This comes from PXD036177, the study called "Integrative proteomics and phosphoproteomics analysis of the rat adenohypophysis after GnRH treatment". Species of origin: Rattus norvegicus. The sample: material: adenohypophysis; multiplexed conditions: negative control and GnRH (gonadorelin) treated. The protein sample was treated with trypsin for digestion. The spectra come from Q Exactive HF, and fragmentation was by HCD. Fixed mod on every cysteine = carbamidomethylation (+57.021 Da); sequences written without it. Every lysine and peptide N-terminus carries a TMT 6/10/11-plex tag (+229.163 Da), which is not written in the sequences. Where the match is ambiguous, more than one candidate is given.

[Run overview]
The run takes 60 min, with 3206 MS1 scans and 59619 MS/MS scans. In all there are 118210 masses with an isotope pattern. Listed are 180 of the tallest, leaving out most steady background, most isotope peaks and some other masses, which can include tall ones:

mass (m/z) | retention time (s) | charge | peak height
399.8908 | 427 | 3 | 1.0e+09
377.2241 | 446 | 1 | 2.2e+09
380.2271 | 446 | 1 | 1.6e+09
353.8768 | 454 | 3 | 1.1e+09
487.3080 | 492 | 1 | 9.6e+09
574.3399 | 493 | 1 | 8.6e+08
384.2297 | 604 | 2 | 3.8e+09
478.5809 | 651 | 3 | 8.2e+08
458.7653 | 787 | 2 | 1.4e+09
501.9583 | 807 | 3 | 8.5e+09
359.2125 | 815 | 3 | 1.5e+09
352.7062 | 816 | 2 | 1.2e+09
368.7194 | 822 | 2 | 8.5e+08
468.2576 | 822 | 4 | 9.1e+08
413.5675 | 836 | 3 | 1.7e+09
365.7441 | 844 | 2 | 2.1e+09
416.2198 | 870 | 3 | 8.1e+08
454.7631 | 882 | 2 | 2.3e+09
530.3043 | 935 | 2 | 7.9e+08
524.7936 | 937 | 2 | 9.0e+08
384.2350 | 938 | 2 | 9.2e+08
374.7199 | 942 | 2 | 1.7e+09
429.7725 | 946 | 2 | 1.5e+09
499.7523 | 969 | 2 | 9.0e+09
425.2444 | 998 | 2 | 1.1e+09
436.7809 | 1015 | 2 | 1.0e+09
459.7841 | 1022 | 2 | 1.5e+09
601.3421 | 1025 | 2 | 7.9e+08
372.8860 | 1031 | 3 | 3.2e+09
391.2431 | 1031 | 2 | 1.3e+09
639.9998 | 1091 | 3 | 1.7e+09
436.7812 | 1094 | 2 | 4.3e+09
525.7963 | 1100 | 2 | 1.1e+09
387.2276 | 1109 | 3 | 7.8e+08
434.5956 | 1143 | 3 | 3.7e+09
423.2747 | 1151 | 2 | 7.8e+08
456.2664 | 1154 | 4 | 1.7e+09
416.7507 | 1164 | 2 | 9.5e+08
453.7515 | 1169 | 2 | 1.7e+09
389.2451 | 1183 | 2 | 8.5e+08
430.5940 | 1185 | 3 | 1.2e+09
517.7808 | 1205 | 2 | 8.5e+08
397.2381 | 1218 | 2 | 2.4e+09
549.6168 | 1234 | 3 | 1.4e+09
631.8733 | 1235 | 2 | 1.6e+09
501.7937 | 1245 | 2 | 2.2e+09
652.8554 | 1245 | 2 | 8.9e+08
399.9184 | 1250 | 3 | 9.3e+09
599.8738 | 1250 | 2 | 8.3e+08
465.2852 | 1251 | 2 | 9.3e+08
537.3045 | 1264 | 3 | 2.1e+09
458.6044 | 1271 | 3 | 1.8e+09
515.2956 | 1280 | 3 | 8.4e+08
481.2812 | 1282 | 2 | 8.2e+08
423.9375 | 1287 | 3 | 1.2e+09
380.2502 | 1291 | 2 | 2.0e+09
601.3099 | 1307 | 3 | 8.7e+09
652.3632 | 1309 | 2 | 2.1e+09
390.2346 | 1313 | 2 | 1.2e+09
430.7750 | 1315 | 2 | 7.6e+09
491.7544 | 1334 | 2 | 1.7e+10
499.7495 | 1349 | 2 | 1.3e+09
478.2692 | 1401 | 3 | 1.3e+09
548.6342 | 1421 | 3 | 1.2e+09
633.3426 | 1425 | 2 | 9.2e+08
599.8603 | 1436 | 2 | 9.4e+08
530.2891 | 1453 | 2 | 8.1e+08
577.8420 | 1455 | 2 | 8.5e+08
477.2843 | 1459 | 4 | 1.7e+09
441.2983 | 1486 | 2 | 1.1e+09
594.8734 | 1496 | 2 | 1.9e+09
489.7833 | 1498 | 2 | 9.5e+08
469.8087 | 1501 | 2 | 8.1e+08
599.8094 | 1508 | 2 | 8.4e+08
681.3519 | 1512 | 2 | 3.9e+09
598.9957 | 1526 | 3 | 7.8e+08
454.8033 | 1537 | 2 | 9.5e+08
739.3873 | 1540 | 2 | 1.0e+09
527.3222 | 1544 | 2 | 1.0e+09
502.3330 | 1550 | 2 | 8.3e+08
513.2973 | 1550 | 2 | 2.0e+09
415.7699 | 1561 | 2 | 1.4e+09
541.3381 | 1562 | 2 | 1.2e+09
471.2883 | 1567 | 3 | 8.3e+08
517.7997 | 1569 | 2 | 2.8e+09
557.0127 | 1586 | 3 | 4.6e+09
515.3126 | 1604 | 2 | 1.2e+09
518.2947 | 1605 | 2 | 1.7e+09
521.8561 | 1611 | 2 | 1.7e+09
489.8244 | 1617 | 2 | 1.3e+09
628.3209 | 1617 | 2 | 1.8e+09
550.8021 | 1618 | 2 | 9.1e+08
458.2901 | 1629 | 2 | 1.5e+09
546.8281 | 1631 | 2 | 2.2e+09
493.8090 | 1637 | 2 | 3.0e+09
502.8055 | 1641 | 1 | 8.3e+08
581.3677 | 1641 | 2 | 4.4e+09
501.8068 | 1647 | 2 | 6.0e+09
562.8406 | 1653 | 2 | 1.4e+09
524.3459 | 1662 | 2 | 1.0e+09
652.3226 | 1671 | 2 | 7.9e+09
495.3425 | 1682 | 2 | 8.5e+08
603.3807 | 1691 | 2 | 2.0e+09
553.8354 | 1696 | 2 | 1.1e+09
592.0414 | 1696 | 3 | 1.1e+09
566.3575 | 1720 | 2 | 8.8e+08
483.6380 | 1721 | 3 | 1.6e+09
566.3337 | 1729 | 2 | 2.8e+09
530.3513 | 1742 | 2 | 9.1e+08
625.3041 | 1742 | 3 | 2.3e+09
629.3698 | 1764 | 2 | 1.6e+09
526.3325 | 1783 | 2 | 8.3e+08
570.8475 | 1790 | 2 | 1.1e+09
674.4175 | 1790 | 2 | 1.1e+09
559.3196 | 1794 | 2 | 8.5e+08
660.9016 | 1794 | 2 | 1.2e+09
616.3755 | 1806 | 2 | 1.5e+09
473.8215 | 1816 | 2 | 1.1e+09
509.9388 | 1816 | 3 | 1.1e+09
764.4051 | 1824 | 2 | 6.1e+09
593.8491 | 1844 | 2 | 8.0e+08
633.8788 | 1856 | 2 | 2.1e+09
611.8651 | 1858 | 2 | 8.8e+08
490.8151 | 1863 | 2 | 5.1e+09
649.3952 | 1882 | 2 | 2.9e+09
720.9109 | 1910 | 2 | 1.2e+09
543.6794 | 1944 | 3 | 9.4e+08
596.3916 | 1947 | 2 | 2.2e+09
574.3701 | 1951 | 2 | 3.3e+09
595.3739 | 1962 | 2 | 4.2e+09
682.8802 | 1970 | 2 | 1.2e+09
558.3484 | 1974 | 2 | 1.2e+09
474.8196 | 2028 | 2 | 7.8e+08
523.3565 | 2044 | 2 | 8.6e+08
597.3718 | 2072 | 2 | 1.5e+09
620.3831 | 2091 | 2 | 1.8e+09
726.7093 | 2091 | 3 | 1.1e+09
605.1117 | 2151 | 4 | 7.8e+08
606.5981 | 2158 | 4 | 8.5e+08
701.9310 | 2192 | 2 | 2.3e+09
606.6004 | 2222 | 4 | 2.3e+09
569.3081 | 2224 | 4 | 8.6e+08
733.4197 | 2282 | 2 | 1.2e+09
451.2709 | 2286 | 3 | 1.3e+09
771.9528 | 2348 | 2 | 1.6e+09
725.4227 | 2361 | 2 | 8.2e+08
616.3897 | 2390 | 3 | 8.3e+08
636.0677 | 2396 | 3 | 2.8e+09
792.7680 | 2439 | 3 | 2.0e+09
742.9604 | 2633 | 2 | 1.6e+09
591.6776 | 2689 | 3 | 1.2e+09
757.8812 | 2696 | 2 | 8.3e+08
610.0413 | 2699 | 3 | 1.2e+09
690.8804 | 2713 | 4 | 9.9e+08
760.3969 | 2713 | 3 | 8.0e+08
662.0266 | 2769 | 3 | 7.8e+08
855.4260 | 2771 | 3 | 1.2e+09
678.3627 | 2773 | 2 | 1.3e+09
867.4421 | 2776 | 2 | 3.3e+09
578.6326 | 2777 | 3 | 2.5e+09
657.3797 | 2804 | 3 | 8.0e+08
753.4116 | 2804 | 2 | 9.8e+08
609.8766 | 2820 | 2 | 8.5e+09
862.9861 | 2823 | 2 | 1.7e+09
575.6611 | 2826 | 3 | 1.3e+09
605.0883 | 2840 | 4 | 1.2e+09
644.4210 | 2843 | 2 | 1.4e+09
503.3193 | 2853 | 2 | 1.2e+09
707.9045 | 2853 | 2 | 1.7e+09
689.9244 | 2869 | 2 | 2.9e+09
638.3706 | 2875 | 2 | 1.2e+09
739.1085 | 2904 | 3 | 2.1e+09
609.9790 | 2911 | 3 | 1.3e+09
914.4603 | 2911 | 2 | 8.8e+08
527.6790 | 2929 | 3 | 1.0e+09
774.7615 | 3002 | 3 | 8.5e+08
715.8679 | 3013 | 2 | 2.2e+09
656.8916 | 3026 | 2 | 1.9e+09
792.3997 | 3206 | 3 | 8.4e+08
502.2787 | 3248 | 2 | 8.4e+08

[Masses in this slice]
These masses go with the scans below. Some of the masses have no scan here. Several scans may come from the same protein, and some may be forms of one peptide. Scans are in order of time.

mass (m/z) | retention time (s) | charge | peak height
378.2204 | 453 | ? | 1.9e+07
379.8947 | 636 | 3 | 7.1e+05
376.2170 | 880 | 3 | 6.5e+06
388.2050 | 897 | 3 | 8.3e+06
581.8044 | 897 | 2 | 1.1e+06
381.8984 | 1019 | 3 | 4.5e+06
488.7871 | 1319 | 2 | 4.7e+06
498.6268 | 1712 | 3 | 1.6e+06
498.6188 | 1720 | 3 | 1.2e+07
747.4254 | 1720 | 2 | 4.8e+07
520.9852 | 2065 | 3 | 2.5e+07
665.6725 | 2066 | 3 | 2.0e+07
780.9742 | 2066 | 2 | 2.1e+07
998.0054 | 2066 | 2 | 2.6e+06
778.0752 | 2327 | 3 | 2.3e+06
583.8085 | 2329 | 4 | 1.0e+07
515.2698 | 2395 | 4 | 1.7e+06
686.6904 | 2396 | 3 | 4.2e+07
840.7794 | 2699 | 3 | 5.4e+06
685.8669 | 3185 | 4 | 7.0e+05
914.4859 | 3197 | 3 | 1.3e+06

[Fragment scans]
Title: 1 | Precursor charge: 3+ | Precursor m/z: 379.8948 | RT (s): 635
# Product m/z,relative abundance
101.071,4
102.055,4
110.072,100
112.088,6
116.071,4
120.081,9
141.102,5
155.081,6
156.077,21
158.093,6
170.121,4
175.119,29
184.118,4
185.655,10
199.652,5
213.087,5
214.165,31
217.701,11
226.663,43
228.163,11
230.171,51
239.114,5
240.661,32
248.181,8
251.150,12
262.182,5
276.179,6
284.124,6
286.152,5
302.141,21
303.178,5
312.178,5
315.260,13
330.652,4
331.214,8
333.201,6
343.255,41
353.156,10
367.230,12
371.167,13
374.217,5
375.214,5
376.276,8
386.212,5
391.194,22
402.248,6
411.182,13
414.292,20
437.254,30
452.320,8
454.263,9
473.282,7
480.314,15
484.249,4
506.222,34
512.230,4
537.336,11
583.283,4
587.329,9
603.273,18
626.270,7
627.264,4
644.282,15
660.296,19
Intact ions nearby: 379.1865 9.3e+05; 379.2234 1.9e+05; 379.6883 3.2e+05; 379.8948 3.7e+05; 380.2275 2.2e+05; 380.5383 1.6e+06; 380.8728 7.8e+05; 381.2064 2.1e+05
Matches: {"LAHNAVQR": "firm"}
From: Dual E2 ubiquitin-conjugating enzyme/E3 ubiquitin-protein ligase BIRC6 (Birc6, A0A0G2JZ53)
Annotation:
| m/z | ion |
|---|---|
| 110.072 | immonium H |
| 230.171 | cleaved tag |
| 343.255 | b1 |
| 175.119 | y1 |
| 414.292 | b2 |
| 315.260 | a1 |
| 587.329 | y5 |
| 473.282 | y4 |
| 112.088 | immonium R-NH3 |
| 158.093 | y1-NH3 |
| 333.201 | b4^2+ |
| 276.179 | b3^2+ |
| 402.248 | y3 |
| 374.217 | p-NH3^3+ |
| 303.178 | y2 |
| 286.152 | y2-NH3 |
| 101.071 | immonium Q |

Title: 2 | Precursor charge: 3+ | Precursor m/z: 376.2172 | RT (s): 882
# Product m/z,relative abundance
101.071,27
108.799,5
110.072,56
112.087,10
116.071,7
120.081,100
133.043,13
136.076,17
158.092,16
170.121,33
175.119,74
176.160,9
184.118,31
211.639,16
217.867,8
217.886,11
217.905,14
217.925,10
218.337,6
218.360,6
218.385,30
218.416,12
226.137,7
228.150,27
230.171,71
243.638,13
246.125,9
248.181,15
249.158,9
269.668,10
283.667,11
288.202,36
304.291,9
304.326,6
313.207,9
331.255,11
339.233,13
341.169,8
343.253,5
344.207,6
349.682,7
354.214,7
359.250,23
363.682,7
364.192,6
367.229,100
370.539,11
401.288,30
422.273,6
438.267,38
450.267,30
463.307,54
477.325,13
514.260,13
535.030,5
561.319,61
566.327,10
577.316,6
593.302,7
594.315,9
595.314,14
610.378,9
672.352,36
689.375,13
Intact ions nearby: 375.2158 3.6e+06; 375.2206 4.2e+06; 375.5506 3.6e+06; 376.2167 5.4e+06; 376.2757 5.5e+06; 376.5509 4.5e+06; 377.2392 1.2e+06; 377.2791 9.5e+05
Matches: {"HAQCLLR": "firm"}
From: Dual E2 ubiquitin-conjugating enzyme/E3 ubiquitin-protein ligase BIRC6 (Birc6, A0A0G2JZ53)
Annotation:
| m/z | ion |
|---|---|
| 367.229 | b1 |
| 175.119 | y1 |
| 230.171 | cleaved tag |
| 561.319 | y4 |
| 110.072 | immonium H |
| 438.267 | b2 |
| 672.352 | y5-NH3 |
| 288.202 | y2 |
| 184.118 | b1^2+ |
| 401.288 | y3 |
| 101.071 | immonium Q |
| 158.092 | y1-NH3 |
| 689.375 | y5 |
| 339.233 | a1 |
| 133.043 | immonium C(cam) |
| 283.667 | b3^2+ |
| 370.539 | p-NH3^3+ |
| 566.327 | b3 |
| 112.087 | immonium R-NH3 |
| 363.682 | b4^2+ |

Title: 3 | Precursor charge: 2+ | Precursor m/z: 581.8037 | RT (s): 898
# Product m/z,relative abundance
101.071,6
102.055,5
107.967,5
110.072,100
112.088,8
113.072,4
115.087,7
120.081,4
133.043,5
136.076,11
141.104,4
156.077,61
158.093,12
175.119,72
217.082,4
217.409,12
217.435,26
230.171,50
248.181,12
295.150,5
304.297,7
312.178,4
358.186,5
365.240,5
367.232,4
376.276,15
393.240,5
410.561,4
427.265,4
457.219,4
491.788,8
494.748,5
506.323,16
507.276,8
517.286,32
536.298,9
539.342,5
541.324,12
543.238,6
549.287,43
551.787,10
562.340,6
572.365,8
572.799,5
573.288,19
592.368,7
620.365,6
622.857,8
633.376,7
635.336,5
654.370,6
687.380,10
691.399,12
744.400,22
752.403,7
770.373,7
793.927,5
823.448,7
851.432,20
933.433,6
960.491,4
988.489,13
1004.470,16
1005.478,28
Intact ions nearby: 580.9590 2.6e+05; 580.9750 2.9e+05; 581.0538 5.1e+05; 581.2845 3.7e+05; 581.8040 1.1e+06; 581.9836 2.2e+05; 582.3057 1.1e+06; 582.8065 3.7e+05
Matches: {"YNLACHR": "firm"}
From: Dual E2 ubiquitin-conjugating enzyme/E3 ubiquitin-protein ligase BIRC6 (Birc6, A0A0G2JZ53)
Annotation:
| m/z | ion |
|---|---|
| 110.072 | immonium H |
| 175.119 | y1 |
| 230.171 | cleaved tag |
| 851.432 | b5 |
| 573.288 | p-NH3^2+ |
| 988.489 | b6 |
| 691.399 | b4 |
| 158.093 | y1-NH3 |
| 136.076 | immonium Y |
| 507.276 | b2 |
| 112.088 | immonium R-NH3 |
| 770.373 | y6 |
| 592.368 | a3 |
| 620.365 | b3 |
| 365.240 | a1 |
| 133.043 | immonium C(cam) |
| 295.150 | y2-NH3 |
| 393.240 | b1 |
| 494.748 | b6^2+ |
| 572.799 | p-H2O^2+ |
| 960.491 | a6 |
| 312.178 | y2 |

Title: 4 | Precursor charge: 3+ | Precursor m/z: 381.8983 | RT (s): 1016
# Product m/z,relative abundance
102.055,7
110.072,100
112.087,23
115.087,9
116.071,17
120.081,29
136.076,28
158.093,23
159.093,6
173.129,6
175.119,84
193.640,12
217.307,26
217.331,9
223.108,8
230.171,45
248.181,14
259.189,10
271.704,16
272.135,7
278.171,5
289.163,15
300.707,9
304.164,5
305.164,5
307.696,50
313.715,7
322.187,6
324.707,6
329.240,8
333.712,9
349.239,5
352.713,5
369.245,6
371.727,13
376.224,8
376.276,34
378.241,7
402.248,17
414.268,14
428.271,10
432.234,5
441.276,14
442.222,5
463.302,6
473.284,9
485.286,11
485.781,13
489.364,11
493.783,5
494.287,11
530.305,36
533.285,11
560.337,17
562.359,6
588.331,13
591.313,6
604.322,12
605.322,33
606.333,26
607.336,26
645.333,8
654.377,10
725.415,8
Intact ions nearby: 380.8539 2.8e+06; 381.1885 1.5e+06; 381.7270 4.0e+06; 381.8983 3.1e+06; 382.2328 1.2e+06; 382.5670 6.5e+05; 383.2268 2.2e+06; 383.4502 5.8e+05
Matches: {"RLDGALNR": "speculative", "RLDGAINR": "speculative", "RIDQLNR": "speculative"}
From: Phosphorylase b kinase regulatory subunit alpha, skeletal muscle isoform (Phka1, Q64649), if the peptide is right
Annotation (best match):
| m/z | ion |
|---|---|
| 175.119 | y1 |
| 307.696 | b3^2+ |
| 230.171 | cleaved tag |
| 530.305 | y5 |
| 112.087 | immonium R-NH3 |
| 158.093 | y1-NH3 |
| 402.248 | y3 |
| 289.163 | y2 |
| 371.727 | b5^2+ |
| 193.640 | b1^2+ |
| 485.286 | b7^2+ |
| 654.377 | b4-NH3 |
| 428.271 | b6^2+ |
| 473.284 | y4 |
| 725.415 | b5-NH3 |
| 376.224 | p-NH3^3+ |
| 645.333 | y6 |
| 272.135 | y2-NH3 |

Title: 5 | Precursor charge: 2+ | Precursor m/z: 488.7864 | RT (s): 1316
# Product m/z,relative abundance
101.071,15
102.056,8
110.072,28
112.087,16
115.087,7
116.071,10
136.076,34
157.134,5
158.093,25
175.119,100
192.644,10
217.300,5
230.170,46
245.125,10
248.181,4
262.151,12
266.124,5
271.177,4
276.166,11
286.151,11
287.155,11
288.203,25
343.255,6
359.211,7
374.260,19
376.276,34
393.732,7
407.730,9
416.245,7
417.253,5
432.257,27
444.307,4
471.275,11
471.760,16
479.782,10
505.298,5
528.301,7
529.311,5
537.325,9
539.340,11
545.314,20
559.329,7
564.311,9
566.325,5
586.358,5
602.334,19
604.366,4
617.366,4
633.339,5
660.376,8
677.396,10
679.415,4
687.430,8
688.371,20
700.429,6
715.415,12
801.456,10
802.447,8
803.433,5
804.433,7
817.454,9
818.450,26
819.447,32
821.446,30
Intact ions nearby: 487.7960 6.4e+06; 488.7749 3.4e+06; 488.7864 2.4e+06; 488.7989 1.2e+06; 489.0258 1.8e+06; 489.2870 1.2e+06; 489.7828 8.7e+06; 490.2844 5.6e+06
Matches: {"SLDGLSR": "good"}
From: Dual E2 ubiquitin-conjugating enzyme/E3 ubiquitin-protein ligase BIRC6 (Birc6, A0A0G2JZ53)
Annotation:
| m/z | ion |
|---|---|
| 175.119 | y1 |
| 230.170 | cleaved tag |
| 432.257 | y4 |
| 158.093 | y1-NH3 |
| 545.314 | b3 |
| 602.334 | b4 |
| 112.087 | immonium R-NH3 |
| 715.415 | b5 |
| 262.151 | y2 |
| 479.782 | p-H2O^2+ |
| 245.125 | y2-NH3 |
| 660.376 | y6 |
| 802.447 | b6 |

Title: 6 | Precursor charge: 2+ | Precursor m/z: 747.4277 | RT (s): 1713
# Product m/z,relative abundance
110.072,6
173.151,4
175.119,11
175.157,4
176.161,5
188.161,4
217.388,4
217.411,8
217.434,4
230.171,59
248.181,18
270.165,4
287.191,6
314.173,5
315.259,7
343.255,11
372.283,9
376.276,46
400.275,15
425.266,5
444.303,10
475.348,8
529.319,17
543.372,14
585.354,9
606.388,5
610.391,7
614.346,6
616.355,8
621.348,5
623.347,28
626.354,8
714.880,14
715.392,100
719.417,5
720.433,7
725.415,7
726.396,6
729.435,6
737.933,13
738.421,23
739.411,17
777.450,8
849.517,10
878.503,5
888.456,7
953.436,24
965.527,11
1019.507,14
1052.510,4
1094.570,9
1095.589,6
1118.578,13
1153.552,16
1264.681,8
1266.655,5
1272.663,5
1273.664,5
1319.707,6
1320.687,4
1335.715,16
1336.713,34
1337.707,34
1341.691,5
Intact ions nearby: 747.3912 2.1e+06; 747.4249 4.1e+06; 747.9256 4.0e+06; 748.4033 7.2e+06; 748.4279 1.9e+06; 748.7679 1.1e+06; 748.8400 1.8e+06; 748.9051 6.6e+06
Matches: {"GIESTGNMVK": "firm"}
From: Filamin B (Flnb, A0A0G2JXT8)
Annotation:
| m/z | ion |
|---|---|
| 230.171 | cleaved tag |
| 376.276 | y1 |
| 738.421 | p-H2O^2+ |
| 529.319 | b3 |
| 400.275 | b2 |
| 1019.507 | b8 |
| 1118.578 | b9 |
| 965.527 | y7 |
| 372.283 | a2 |
| 1094.570 | y8 |
| 616.355 | b4 |
| 777.450 | y5 |
| 475.348 | y2 |
| 720.433 | y4 |
| 888.456 | b7 |
| 287.191 | b1 |
| 606.388 | y3 |
| 878.503 | y6 |

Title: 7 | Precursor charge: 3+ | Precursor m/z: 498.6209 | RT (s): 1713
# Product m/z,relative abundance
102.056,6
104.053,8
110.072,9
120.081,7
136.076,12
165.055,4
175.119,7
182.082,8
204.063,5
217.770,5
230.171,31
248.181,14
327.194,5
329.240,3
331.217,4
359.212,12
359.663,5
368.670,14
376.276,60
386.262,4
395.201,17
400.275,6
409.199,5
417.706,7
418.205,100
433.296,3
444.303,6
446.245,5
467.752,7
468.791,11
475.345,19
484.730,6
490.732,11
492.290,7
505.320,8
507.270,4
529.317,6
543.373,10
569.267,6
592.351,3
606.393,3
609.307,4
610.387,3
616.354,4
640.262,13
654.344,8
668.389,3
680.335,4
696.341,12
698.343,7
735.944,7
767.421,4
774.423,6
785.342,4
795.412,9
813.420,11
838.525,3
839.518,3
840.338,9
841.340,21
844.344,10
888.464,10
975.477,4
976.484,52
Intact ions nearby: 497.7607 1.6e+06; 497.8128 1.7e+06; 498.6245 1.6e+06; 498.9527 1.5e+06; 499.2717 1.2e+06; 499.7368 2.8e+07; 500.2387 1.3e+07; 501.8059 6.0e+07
The same neutral mass as scan 6, in a different charge state and at about the same time. Recurring here: scan 6's b2, b3, b4, b7, y1, y2 and y3.
Matches: {"GIESTGNMVK": "firm"}
From: Filamin B (Flnb, A0A0G2JXT8)
Annotation:
| m/z | ion |
|---|---|
| 376.276 | y1 |
| 230.171 | cleaved tag |
| 475.345 | y2 |
| 888.464 | b7 |
| 104.053 | immonium M |
| 529.317 | b3 |
| 400.275 | b2 |
| 774.423 | b6 |
| 102.056 | immonium E |
| 616.354 | b4 |
| 606.393 | y3 |

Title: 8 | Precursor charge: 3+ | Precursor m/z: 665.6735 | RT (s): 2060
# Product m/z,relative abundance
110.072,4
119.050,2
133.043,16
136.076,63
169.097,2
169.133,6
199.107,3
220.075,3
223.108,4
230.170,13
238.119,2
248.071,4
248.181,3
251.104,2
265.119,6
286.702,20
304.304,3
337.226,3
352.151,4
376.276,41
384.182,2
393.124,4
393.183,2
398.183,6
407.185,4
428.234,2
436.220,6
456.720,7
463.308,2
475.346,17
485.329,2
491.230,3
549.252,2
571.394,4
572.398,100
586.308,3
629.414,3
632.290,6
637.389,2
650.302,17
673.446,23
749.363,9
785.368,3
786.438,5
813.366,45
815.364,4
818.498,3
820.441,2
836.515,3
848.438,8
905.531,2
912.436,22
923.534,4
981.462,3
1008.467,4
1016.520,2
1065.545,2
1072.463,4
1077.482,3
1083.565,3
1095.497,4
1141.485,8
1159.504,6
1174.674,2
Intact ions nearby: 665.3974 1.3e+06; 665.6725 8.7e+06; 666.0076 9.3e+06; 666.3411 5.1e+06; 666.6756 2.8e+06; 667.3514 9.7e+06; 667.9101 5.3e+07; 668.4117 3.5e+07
Matches: {"M[Oxidation]DGTYVCSYTPVK": "firm"}
From: Filamin B (Flnb, A0A0G2JXT8)
Annotation:
| m/z | ion |
|---|---|
| 572.398 | y3 |
| 136.076 | immonium Y |
| 813.366 | b5 |
| 376.276 | y1 |
| 673.446 | y4 |
| 912.436 | b6 |
| 286.702 | y3^2+ |
| 475.346 | y2 |
| 650.302 | b4 |
| 133.043 | immonium C(cam) |
| 230.170 | cleaved tag |
| 749.363 | b5-CH4SO |
| 848.438 | b6-CH4SO |
| 1141.485 | b8-H2O |
| 632.290 | b4-H2O |
| 1159.504 | b8 |
| 265.119 | int TY |
| 248.071 | int CS |
| 923.534 | y6 |
| 352.151 | int SYT |
| 1072.463 | b7 |
| 1008.467 | b7-CH4SO |
| 223.108 | int SY-CO |
| 1095.497 | b8-CH4SO |
| 836.515 | y5 |
| 785.368 | a5 |
| 586.308 | b4-CH4SO |
| 337.226 | y4^2+ |
| 199.107 | int TP |
| 220.075 | int CS-CO |
| 818.498 | y5-H2O |
| 1083.565 | y7 |
| 905.531 | y6-H2O |
| 251.104 | int SY |
| 549.252 | b3 |
| 428.234 | b2-CH4SO |

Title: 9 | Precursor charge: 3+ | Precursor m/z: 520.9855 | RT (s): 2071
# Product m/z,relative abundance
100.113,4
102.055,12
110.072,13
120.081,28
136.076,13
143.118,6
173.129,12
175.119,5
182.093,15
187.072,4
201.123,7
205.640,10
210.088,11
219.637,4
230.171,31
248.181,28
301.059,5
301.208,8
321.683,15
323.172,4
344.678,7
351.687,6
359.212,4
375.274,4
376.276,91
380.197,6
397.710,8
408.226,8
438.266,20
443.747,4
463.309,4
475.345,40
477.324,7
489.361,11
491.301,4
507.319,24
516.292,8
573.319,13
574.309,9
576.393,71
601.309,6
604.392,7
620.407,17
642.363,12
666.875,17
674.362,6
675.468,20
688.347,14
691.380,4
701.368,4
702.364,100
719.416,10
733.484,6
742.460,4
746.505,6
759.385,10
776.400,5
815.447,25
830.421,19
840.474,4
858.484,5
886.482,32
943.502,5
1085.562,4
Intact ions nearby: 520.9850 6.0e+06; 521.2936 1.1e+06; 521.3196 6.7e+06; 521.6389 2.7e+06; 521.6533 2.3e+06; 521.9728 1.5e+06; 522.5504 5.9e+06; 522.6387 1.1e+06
Matches: {"AAGSGELAVTVK": "firm"}
From: Filamin B (Flnb, A0A0G2JXT8)
Annotation:
| m/z | ion |
|---|---|
| 702.364 | b6 |
| 376.276 | y1 |
| 576.393 | y3 |
| 475.345 | y2 |
| 886.482 | b8 |
| 230.171 | cleaved tag |
| 815.447 | b7 |
| 675.468 | y4 |
| 573.319 | b5 |
| 173.129 | int VT-CO |
| 102.055 | immonium E |
| 301.208 | b1 |
| 201.123 | int VT |
| 746.505 | y5 |
| 858.484 | a8 |
| 187.072 | int GE |
Further peaks fit a co-eluting peptide: ETNNAAIIMK [z=3] - y2 507.319, b3 574.309, b4 688.347, y4 733.484, b5 759.385, b6 830.421, b7 943.502

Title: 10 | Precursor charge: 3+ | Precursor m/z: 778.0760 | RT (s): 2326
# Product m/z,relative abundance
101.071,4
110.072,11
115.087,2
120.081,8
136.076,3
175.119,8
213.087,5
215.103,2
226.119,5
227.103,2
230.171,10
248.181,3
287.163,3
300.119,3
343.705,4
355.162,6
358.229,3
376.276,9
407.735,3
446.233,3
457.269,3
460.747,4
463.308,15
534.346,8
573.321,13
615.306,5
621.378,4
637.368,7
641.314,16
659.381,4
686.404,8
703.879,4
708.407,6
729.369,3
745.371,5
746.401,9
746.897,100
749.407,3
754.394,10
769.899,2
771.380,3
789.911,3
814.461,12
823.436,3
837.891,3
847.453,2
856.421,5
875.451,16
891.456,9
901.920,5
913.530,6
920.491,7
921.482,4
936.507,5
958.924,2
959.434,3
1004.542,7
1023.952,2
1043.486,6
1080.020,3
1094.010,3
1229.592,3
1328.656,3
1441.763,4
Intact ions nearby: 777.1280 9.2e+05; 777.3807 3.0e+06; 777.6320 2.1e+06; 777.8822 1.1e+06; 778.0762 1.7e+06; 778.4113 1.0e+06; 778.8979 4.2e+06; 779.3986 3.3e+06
Matches: {"MNLASEPQEVLHIGSAHNR": "firm"}
From: PDZ and LIM domain protein 1 (Pdlim1, P52944)
Annotation:
| m/z | ion |
|---|---|
| 875.451 | b6 |
| 641.314 | y6 |
| 110.072 | immonium H |
| 230.171 | cleaved tag |
| 754.394 | y7 |
| 891.456 | y8 |
| 746.401 | b5 |
| 175.119 | y1 |
| 920.491 | y17-H2O^2+ |
| 1004.542 | y9 |
| 355.162 | int EPQ |
| 659.381 | b4 |
| 101.071 | immonium Q |
| 1441.763 | b11 |
| 729.369 | b5-NH3 |
| 789.911 | b12^2+ |
| 446.233 | y8^2+ |
| 1229.592 | b9 |
| 1328.656 | b10 |
| 847.453 | a6 |

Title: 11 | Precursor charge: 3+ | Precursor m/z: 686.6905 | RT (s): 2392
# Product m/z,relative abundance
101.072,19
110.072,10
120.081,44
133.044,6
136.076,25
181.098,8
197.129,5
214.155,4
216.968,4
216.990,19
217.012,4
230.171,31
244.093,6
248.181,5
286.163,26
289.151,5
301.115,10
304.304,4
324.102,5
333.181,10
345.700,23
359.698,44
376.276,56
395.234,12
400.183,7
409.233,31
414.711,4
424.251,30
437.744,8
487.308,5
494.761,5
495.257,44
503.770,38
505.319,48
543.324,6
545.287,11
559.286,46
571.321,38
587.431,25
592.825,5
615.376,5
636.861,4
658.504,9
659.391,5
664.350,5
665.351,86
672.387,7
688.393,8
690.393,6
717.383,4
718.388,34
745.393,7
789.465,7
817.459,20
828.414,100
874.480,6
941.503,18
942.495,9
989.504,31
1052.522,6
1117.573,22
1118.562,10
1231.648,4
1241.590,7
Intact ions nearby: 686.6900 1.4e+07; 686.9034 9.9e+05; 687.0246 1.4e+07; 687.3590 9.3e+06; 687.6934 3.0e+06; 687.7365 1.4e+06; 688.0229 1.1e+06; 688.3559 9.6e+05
Matches: {"GHFFVGDQIYCEK": "firm"}
From: PDZ and LIM domain protein 1 (Pdlim1, P52944)
Annotation:
| m/z | ion |
|---|---|
| 828.414 | y4 |
| 665.351 | y3 |
| 376.276 | y1 |
| 505.319 | y2 |
| 559.286 | b8^2+ |
| 495.257 | b7^2+ |
| 120.081 | immonium F |
| 359.698 | b4^2+ |
| 571.321 | b3 |
| 718.388 | b4 |
| 409.233 | b5^2+ |
| 230.171 | cleaved tag |
| 989.504 | b7 |
| 424.251 | b2 |
| 286.163 | b3^2+ |
| 136.076 | immonium Y |
| 1117.573 | b8 |
| 817.459 | b5 |
| 101.072 | immonium Q |
| 941.503 | y5 |
| 333.181 | y3^2+ |
| 301.115 | int GDQ |
| 110.072 | immonium H |
| 437.744 | b6^2+ |
| 400.183 | int VGDQ |
| 789.465 | a5 |
| 543.324 | a3 |
| 690.393 | a4 |
| 1052.522 | y6-NH3 |
| 244.093 | int DQ |
| 133.044 | immonium C(cam) |
| 874.480 | b6 |
| 487.308 | y2-H2O |
| 324.102 | int YC |
| 414.711 | y4^2+ |

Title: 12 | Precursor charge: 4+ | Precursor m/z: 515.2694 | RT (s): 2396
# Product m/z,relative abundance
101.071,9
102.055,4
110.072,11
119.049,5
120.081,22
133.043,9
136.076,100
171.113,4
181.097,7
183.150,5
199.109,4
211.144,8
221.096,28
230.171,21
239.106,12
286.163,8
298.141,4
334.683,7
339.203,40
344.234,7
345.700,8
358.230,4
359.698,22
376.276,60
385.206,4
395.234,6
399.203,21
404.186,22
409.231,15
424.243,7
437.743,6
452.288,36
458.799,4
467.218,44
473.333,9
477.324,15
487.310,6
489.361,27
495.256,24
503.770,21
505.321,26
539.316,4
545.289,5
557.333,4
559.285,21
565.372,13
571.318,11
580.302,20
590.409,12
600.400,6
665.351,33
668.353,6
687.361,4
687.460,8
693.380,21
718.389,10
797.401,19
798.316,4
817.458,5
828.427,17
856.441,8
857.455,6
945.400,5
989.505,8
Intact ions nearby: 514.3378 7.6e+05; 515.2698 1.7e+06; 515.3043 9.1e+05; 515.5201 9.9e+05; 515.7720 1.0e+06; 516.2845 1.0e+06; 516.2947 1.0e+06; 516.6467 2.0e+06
The same neutral mass as scan 11, at another charge and at about the same time. Recurring here: scan 11's b5^2+, b6^2+, b7, b7^2+, b8^2+, y1, y2 and y3.
Matches: {"GHFFVGDQIYCEK": "firm"}
From: PDZ and LIM domain protein 1 (Pdlim1, P52944)
Annotation:
| m/z | ion |
|---|---|
| 136.076 | immonium Y |
| 376.276 | y1 |
| 665.351 | y3 |
| 505.321 | y2 |
| 495.256 | b7^2+ |
| 120.081 | immonium F |
| 359.698 | b4^2+ |
| 559.285 | b8^2+ |
| 230.171 | cleaved tag |
| 409.231 | b5^2+ |
| 110.072 | immonium H |
| 571.318 | b3 |
| 718.389 | b4 |
| 101.071 | immonium Q |
| 133.043 | immonium C(cam) |
| 286.163 | b3^2+ |
| 989.505 | b7 |
| 437.743 | b6^2+ |
| 487.310 | y2-H2O |
| 817.458 | b5 |
| 102.055 | immonium E |
Further peaks fit a co-eluting peptide: YGVSGYPTLK [z=3] - y2 489.361, y3 590.409, y4 687.460, b5 693.380, b6 856.441

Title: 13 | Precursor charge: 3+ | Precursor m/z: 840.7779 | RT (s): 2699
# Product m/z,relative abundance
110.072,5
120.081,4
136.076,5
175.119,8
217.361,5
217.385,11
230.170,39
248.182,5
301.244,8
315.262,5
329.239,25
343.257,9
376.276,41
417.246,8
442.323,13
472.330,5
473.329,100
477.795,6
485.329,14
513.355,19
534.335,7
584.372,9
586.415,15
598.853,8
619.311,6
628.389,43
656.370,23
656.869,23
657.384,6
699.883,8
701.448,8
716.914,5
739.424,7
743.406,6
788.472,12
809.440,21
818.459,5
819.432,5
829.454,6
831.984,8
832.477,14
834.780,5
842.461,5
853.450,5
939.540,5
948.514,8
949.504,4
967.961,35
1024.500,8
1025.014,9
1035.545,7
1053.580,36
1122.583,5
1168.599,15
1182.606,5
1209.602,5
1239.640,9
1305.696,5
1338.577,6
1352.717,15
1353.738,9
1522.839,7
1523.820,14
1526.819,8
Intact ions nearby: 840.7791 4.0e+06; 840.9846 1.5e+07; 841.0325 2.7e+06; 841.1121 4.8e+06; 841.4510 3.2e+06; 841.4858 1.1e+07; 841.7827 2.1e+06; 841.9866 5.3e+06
Matches: {"RPTLAWLEDSSSCSDIPK": "firm"}
From: Dual E2 ubiquitin-conjugating enzyme/E3 ubiquitin-protein ligase BIRC6 (Birc6, A0A0G2JZ53)
Annotation:
| m/z | ion |
|---|---|
| 473.329 | y2 |
| 376.276 | y1 |
| 230.170 | cleaved tag |
| 967.961 | b15^2+ |
| 656.869 | b9^2+ M+1 |
| 656.370 | b9^2+ |
| 586.415 | y3 |
| 788.472 | y5 |
| 584.372 | b3 |
| 701.448 | y4 |
| 1024.500 | b16^2+ |
| 699.883 | b10^2+ |
| 598.853 | b8^2+ |
| 948.514 | y6 |
| 1035.545 | y7 |
| 534.335 | b7^2+ |
| 743.406 | b11^2+ |
| 477.795 | b6^2+ |
| 1122.583 | y8 |
| 1209.602 | y9 |
| 834.780 | p-H2O^3+ |

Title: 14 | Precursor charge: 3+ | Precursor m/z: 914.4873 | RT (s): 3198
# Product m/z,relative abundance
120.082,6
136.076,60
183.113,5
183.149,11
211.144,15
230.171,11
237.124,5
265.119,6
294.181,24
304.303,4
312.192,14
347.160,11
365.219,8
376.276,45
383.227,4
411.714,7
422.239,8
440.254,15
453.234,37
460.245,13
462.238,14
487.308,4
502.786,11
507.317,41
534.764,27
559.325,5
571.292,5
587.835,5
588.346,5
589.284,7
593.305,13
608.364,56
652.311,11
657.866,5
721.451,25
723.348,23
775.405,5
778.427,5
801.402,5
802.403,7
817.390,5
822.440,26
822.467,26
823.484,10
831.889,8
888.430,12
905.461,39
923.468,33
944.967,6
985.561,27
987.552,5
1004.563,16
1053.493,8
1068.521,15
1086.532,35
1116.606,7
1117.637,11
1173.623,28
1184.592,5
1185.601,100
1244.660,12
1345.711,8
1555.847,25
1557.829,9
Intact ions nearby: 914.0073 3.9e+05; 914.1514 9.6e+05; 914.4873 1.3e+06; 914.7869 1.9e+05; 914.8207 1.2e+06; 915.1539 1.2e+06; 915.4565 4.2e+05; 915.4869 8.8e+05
Matches: {"DGSYAVTYVPLTAGMYTLTMK as its M+1 isotope": "firm"}
From: Filamin B (Flnb, A0A0G2JXT8)
Annotation:
| m/z | ion |
|---|---|
| 1185.601 | b9 |
| 136.076 | immonium Y |
| 608.364 | y3 |
| 376.276 | y1 |
| 507.317 | y2 |
| 905.461 | b7-H2O |
| 1086.532 | b8 |
| 923.468 | b7 |
| 1173.623 | y8 |
| 985.561 | y6 |
| 1555.847 | y12 |
| 721.451 | y4 |
| 294.181 | int PLT-H2O |
| 723.348 | b5 |
| 211.144 | int PL |
| 1068.521 | b8-H2O |
| 440.254 | int PLTAG |
| 312.192 | int PLT |
| 1244.660 | y9 |
| 183.149 | int PL-CO |
| 230.171 | cleaved tag |
| 652.311 | b4 |
| 1345.711 | y10 |
| 1116.606 | y7 |
| 265.119 | int TY |
| 778.427 | y12^2+ |
| 237.124 | int TY-CO |
| 571.292 | int PLTAGM |
| 383.227 | int PLTA |

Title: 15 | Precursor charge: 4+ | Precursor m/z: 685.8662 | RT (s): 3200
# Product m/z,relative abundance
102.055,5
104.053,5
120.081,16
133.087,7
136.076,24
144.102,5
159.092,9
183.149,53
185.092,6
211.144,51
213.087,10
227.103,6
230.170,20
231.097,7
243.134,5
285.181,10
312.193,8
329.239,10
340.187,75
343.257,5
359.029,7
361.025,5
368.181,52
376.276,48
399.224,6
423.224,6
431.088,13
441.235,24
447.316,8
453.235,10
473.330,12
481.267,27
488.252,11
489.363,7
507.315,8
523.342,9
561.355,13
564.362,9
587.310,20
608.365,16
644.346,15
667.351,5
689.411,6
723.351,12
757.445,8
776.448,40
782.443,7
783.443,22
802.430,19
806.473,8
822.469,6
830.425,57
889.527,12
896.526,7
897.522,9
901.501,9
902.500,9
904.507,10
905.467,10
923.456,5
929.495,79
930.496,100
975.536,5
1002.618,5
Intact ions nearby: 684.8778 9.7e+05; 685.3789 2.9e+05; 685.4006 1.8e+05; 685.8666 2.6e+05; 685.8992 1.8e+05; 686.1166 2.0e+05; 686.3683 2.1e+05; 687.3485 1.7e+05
Matches: {"DGSYAVTYVPLTAGMYTLTMK": "good"}
From: Filamin B (Flnb, A0A0G2JXT8)
Annotation:
| m/z | ion |
|---|---|
| 376.276 | y1 |
| 136.076 | immonium Y |
| 587.310 | y8^2+ |
| 230.170 | cleaved tag |
| 608.365 | y3 |
| 723.351 | b5 |
| 905.467 | b7-H2O |
| 507.315 | y2 |
| 923.456 | b7 |
| 104.053 | immonium M |

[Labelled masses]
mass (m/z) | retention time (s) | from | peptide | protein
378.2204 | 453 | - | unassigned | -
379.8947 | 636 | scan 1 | LAHNAVQR | Birc6
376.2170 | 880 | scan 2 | HAQCLLR | Birc6
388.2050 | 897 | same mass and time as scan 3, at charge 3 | YNLACHR | Birc6
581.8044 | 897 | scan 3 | YNLACHR | Birc6
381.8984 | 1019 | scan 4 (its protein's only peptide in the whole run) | RLDGALNR (only a guess) | Phka1, if the peptide is right (rests on one peptide)
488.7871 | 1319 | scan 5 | SLDGLSR | Birc6
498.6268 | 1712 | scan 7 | GIESTGNMVK | Flnb
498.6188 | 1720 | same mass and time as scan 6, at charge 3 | GIESTGNMVK | Flnb
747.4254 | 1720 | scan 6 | GIESTGNMVK | Flnb
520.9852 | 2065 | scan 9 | AAGSGELAVTVK | Flnb
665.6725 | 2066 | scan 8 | M[Oxidation]DGTYVCSYTPVK | Flnb
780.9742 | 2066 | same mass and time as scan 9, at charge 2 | AAGSGELAVTVK | Flnb
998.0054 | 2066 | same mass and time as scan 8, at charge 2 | M[Oxidation]DGTYVCSYTPVK | Flnb
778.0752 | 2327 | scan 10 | MNLASEPQEVLHIGSAHNR | Pdlim1
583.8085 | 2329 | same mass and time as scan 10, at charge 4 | MNLASEPQEVLHIGSAHNR | Pdlim1
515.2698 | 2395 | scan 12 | GHFFVGDQIYCEK | Pdlim1
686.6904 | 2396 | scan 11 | GHFFVGDQIYCEK | Pdlim1
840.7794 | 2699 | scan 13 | RPTLAWLEDSSSCSDIPK | Birc6
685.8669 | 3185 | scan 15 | DGSYAVTYVPLTAGMYTLTMK | Flnb
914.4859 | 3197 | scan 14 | DGSYAVTYVPLTAGMYTLTMK as its M+1 isotope | Flnb

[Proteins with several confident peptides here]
- Scans 1, 2, 3, 5 and 13: 5 peptides of Dual E2 ubiquitin-conjugating enzyme/E3 ubiquitin-protein ligase BIRC6 (Birc6, A0A0G2JZ53). These scans cover residues 511-528, 650-656, 2009-2015, 2067-2074 and 4271-4277 of its 4949 residues.
- Scans 6, 7, 8, 9, 14 and 15: 4 peptides of Filamin B (Flnb, A0A0G2JXT8). These scans cover residues 263-272, 481-492, 700-712 and 1187-1207 of its 2602 residues.
- Scans 10, 11 and 12: 2 peptides of PDZ and LIM domain protein 1 (Pdlim1, P52944). These scans cover residues 104-122 and 295-307 of its 327 residues.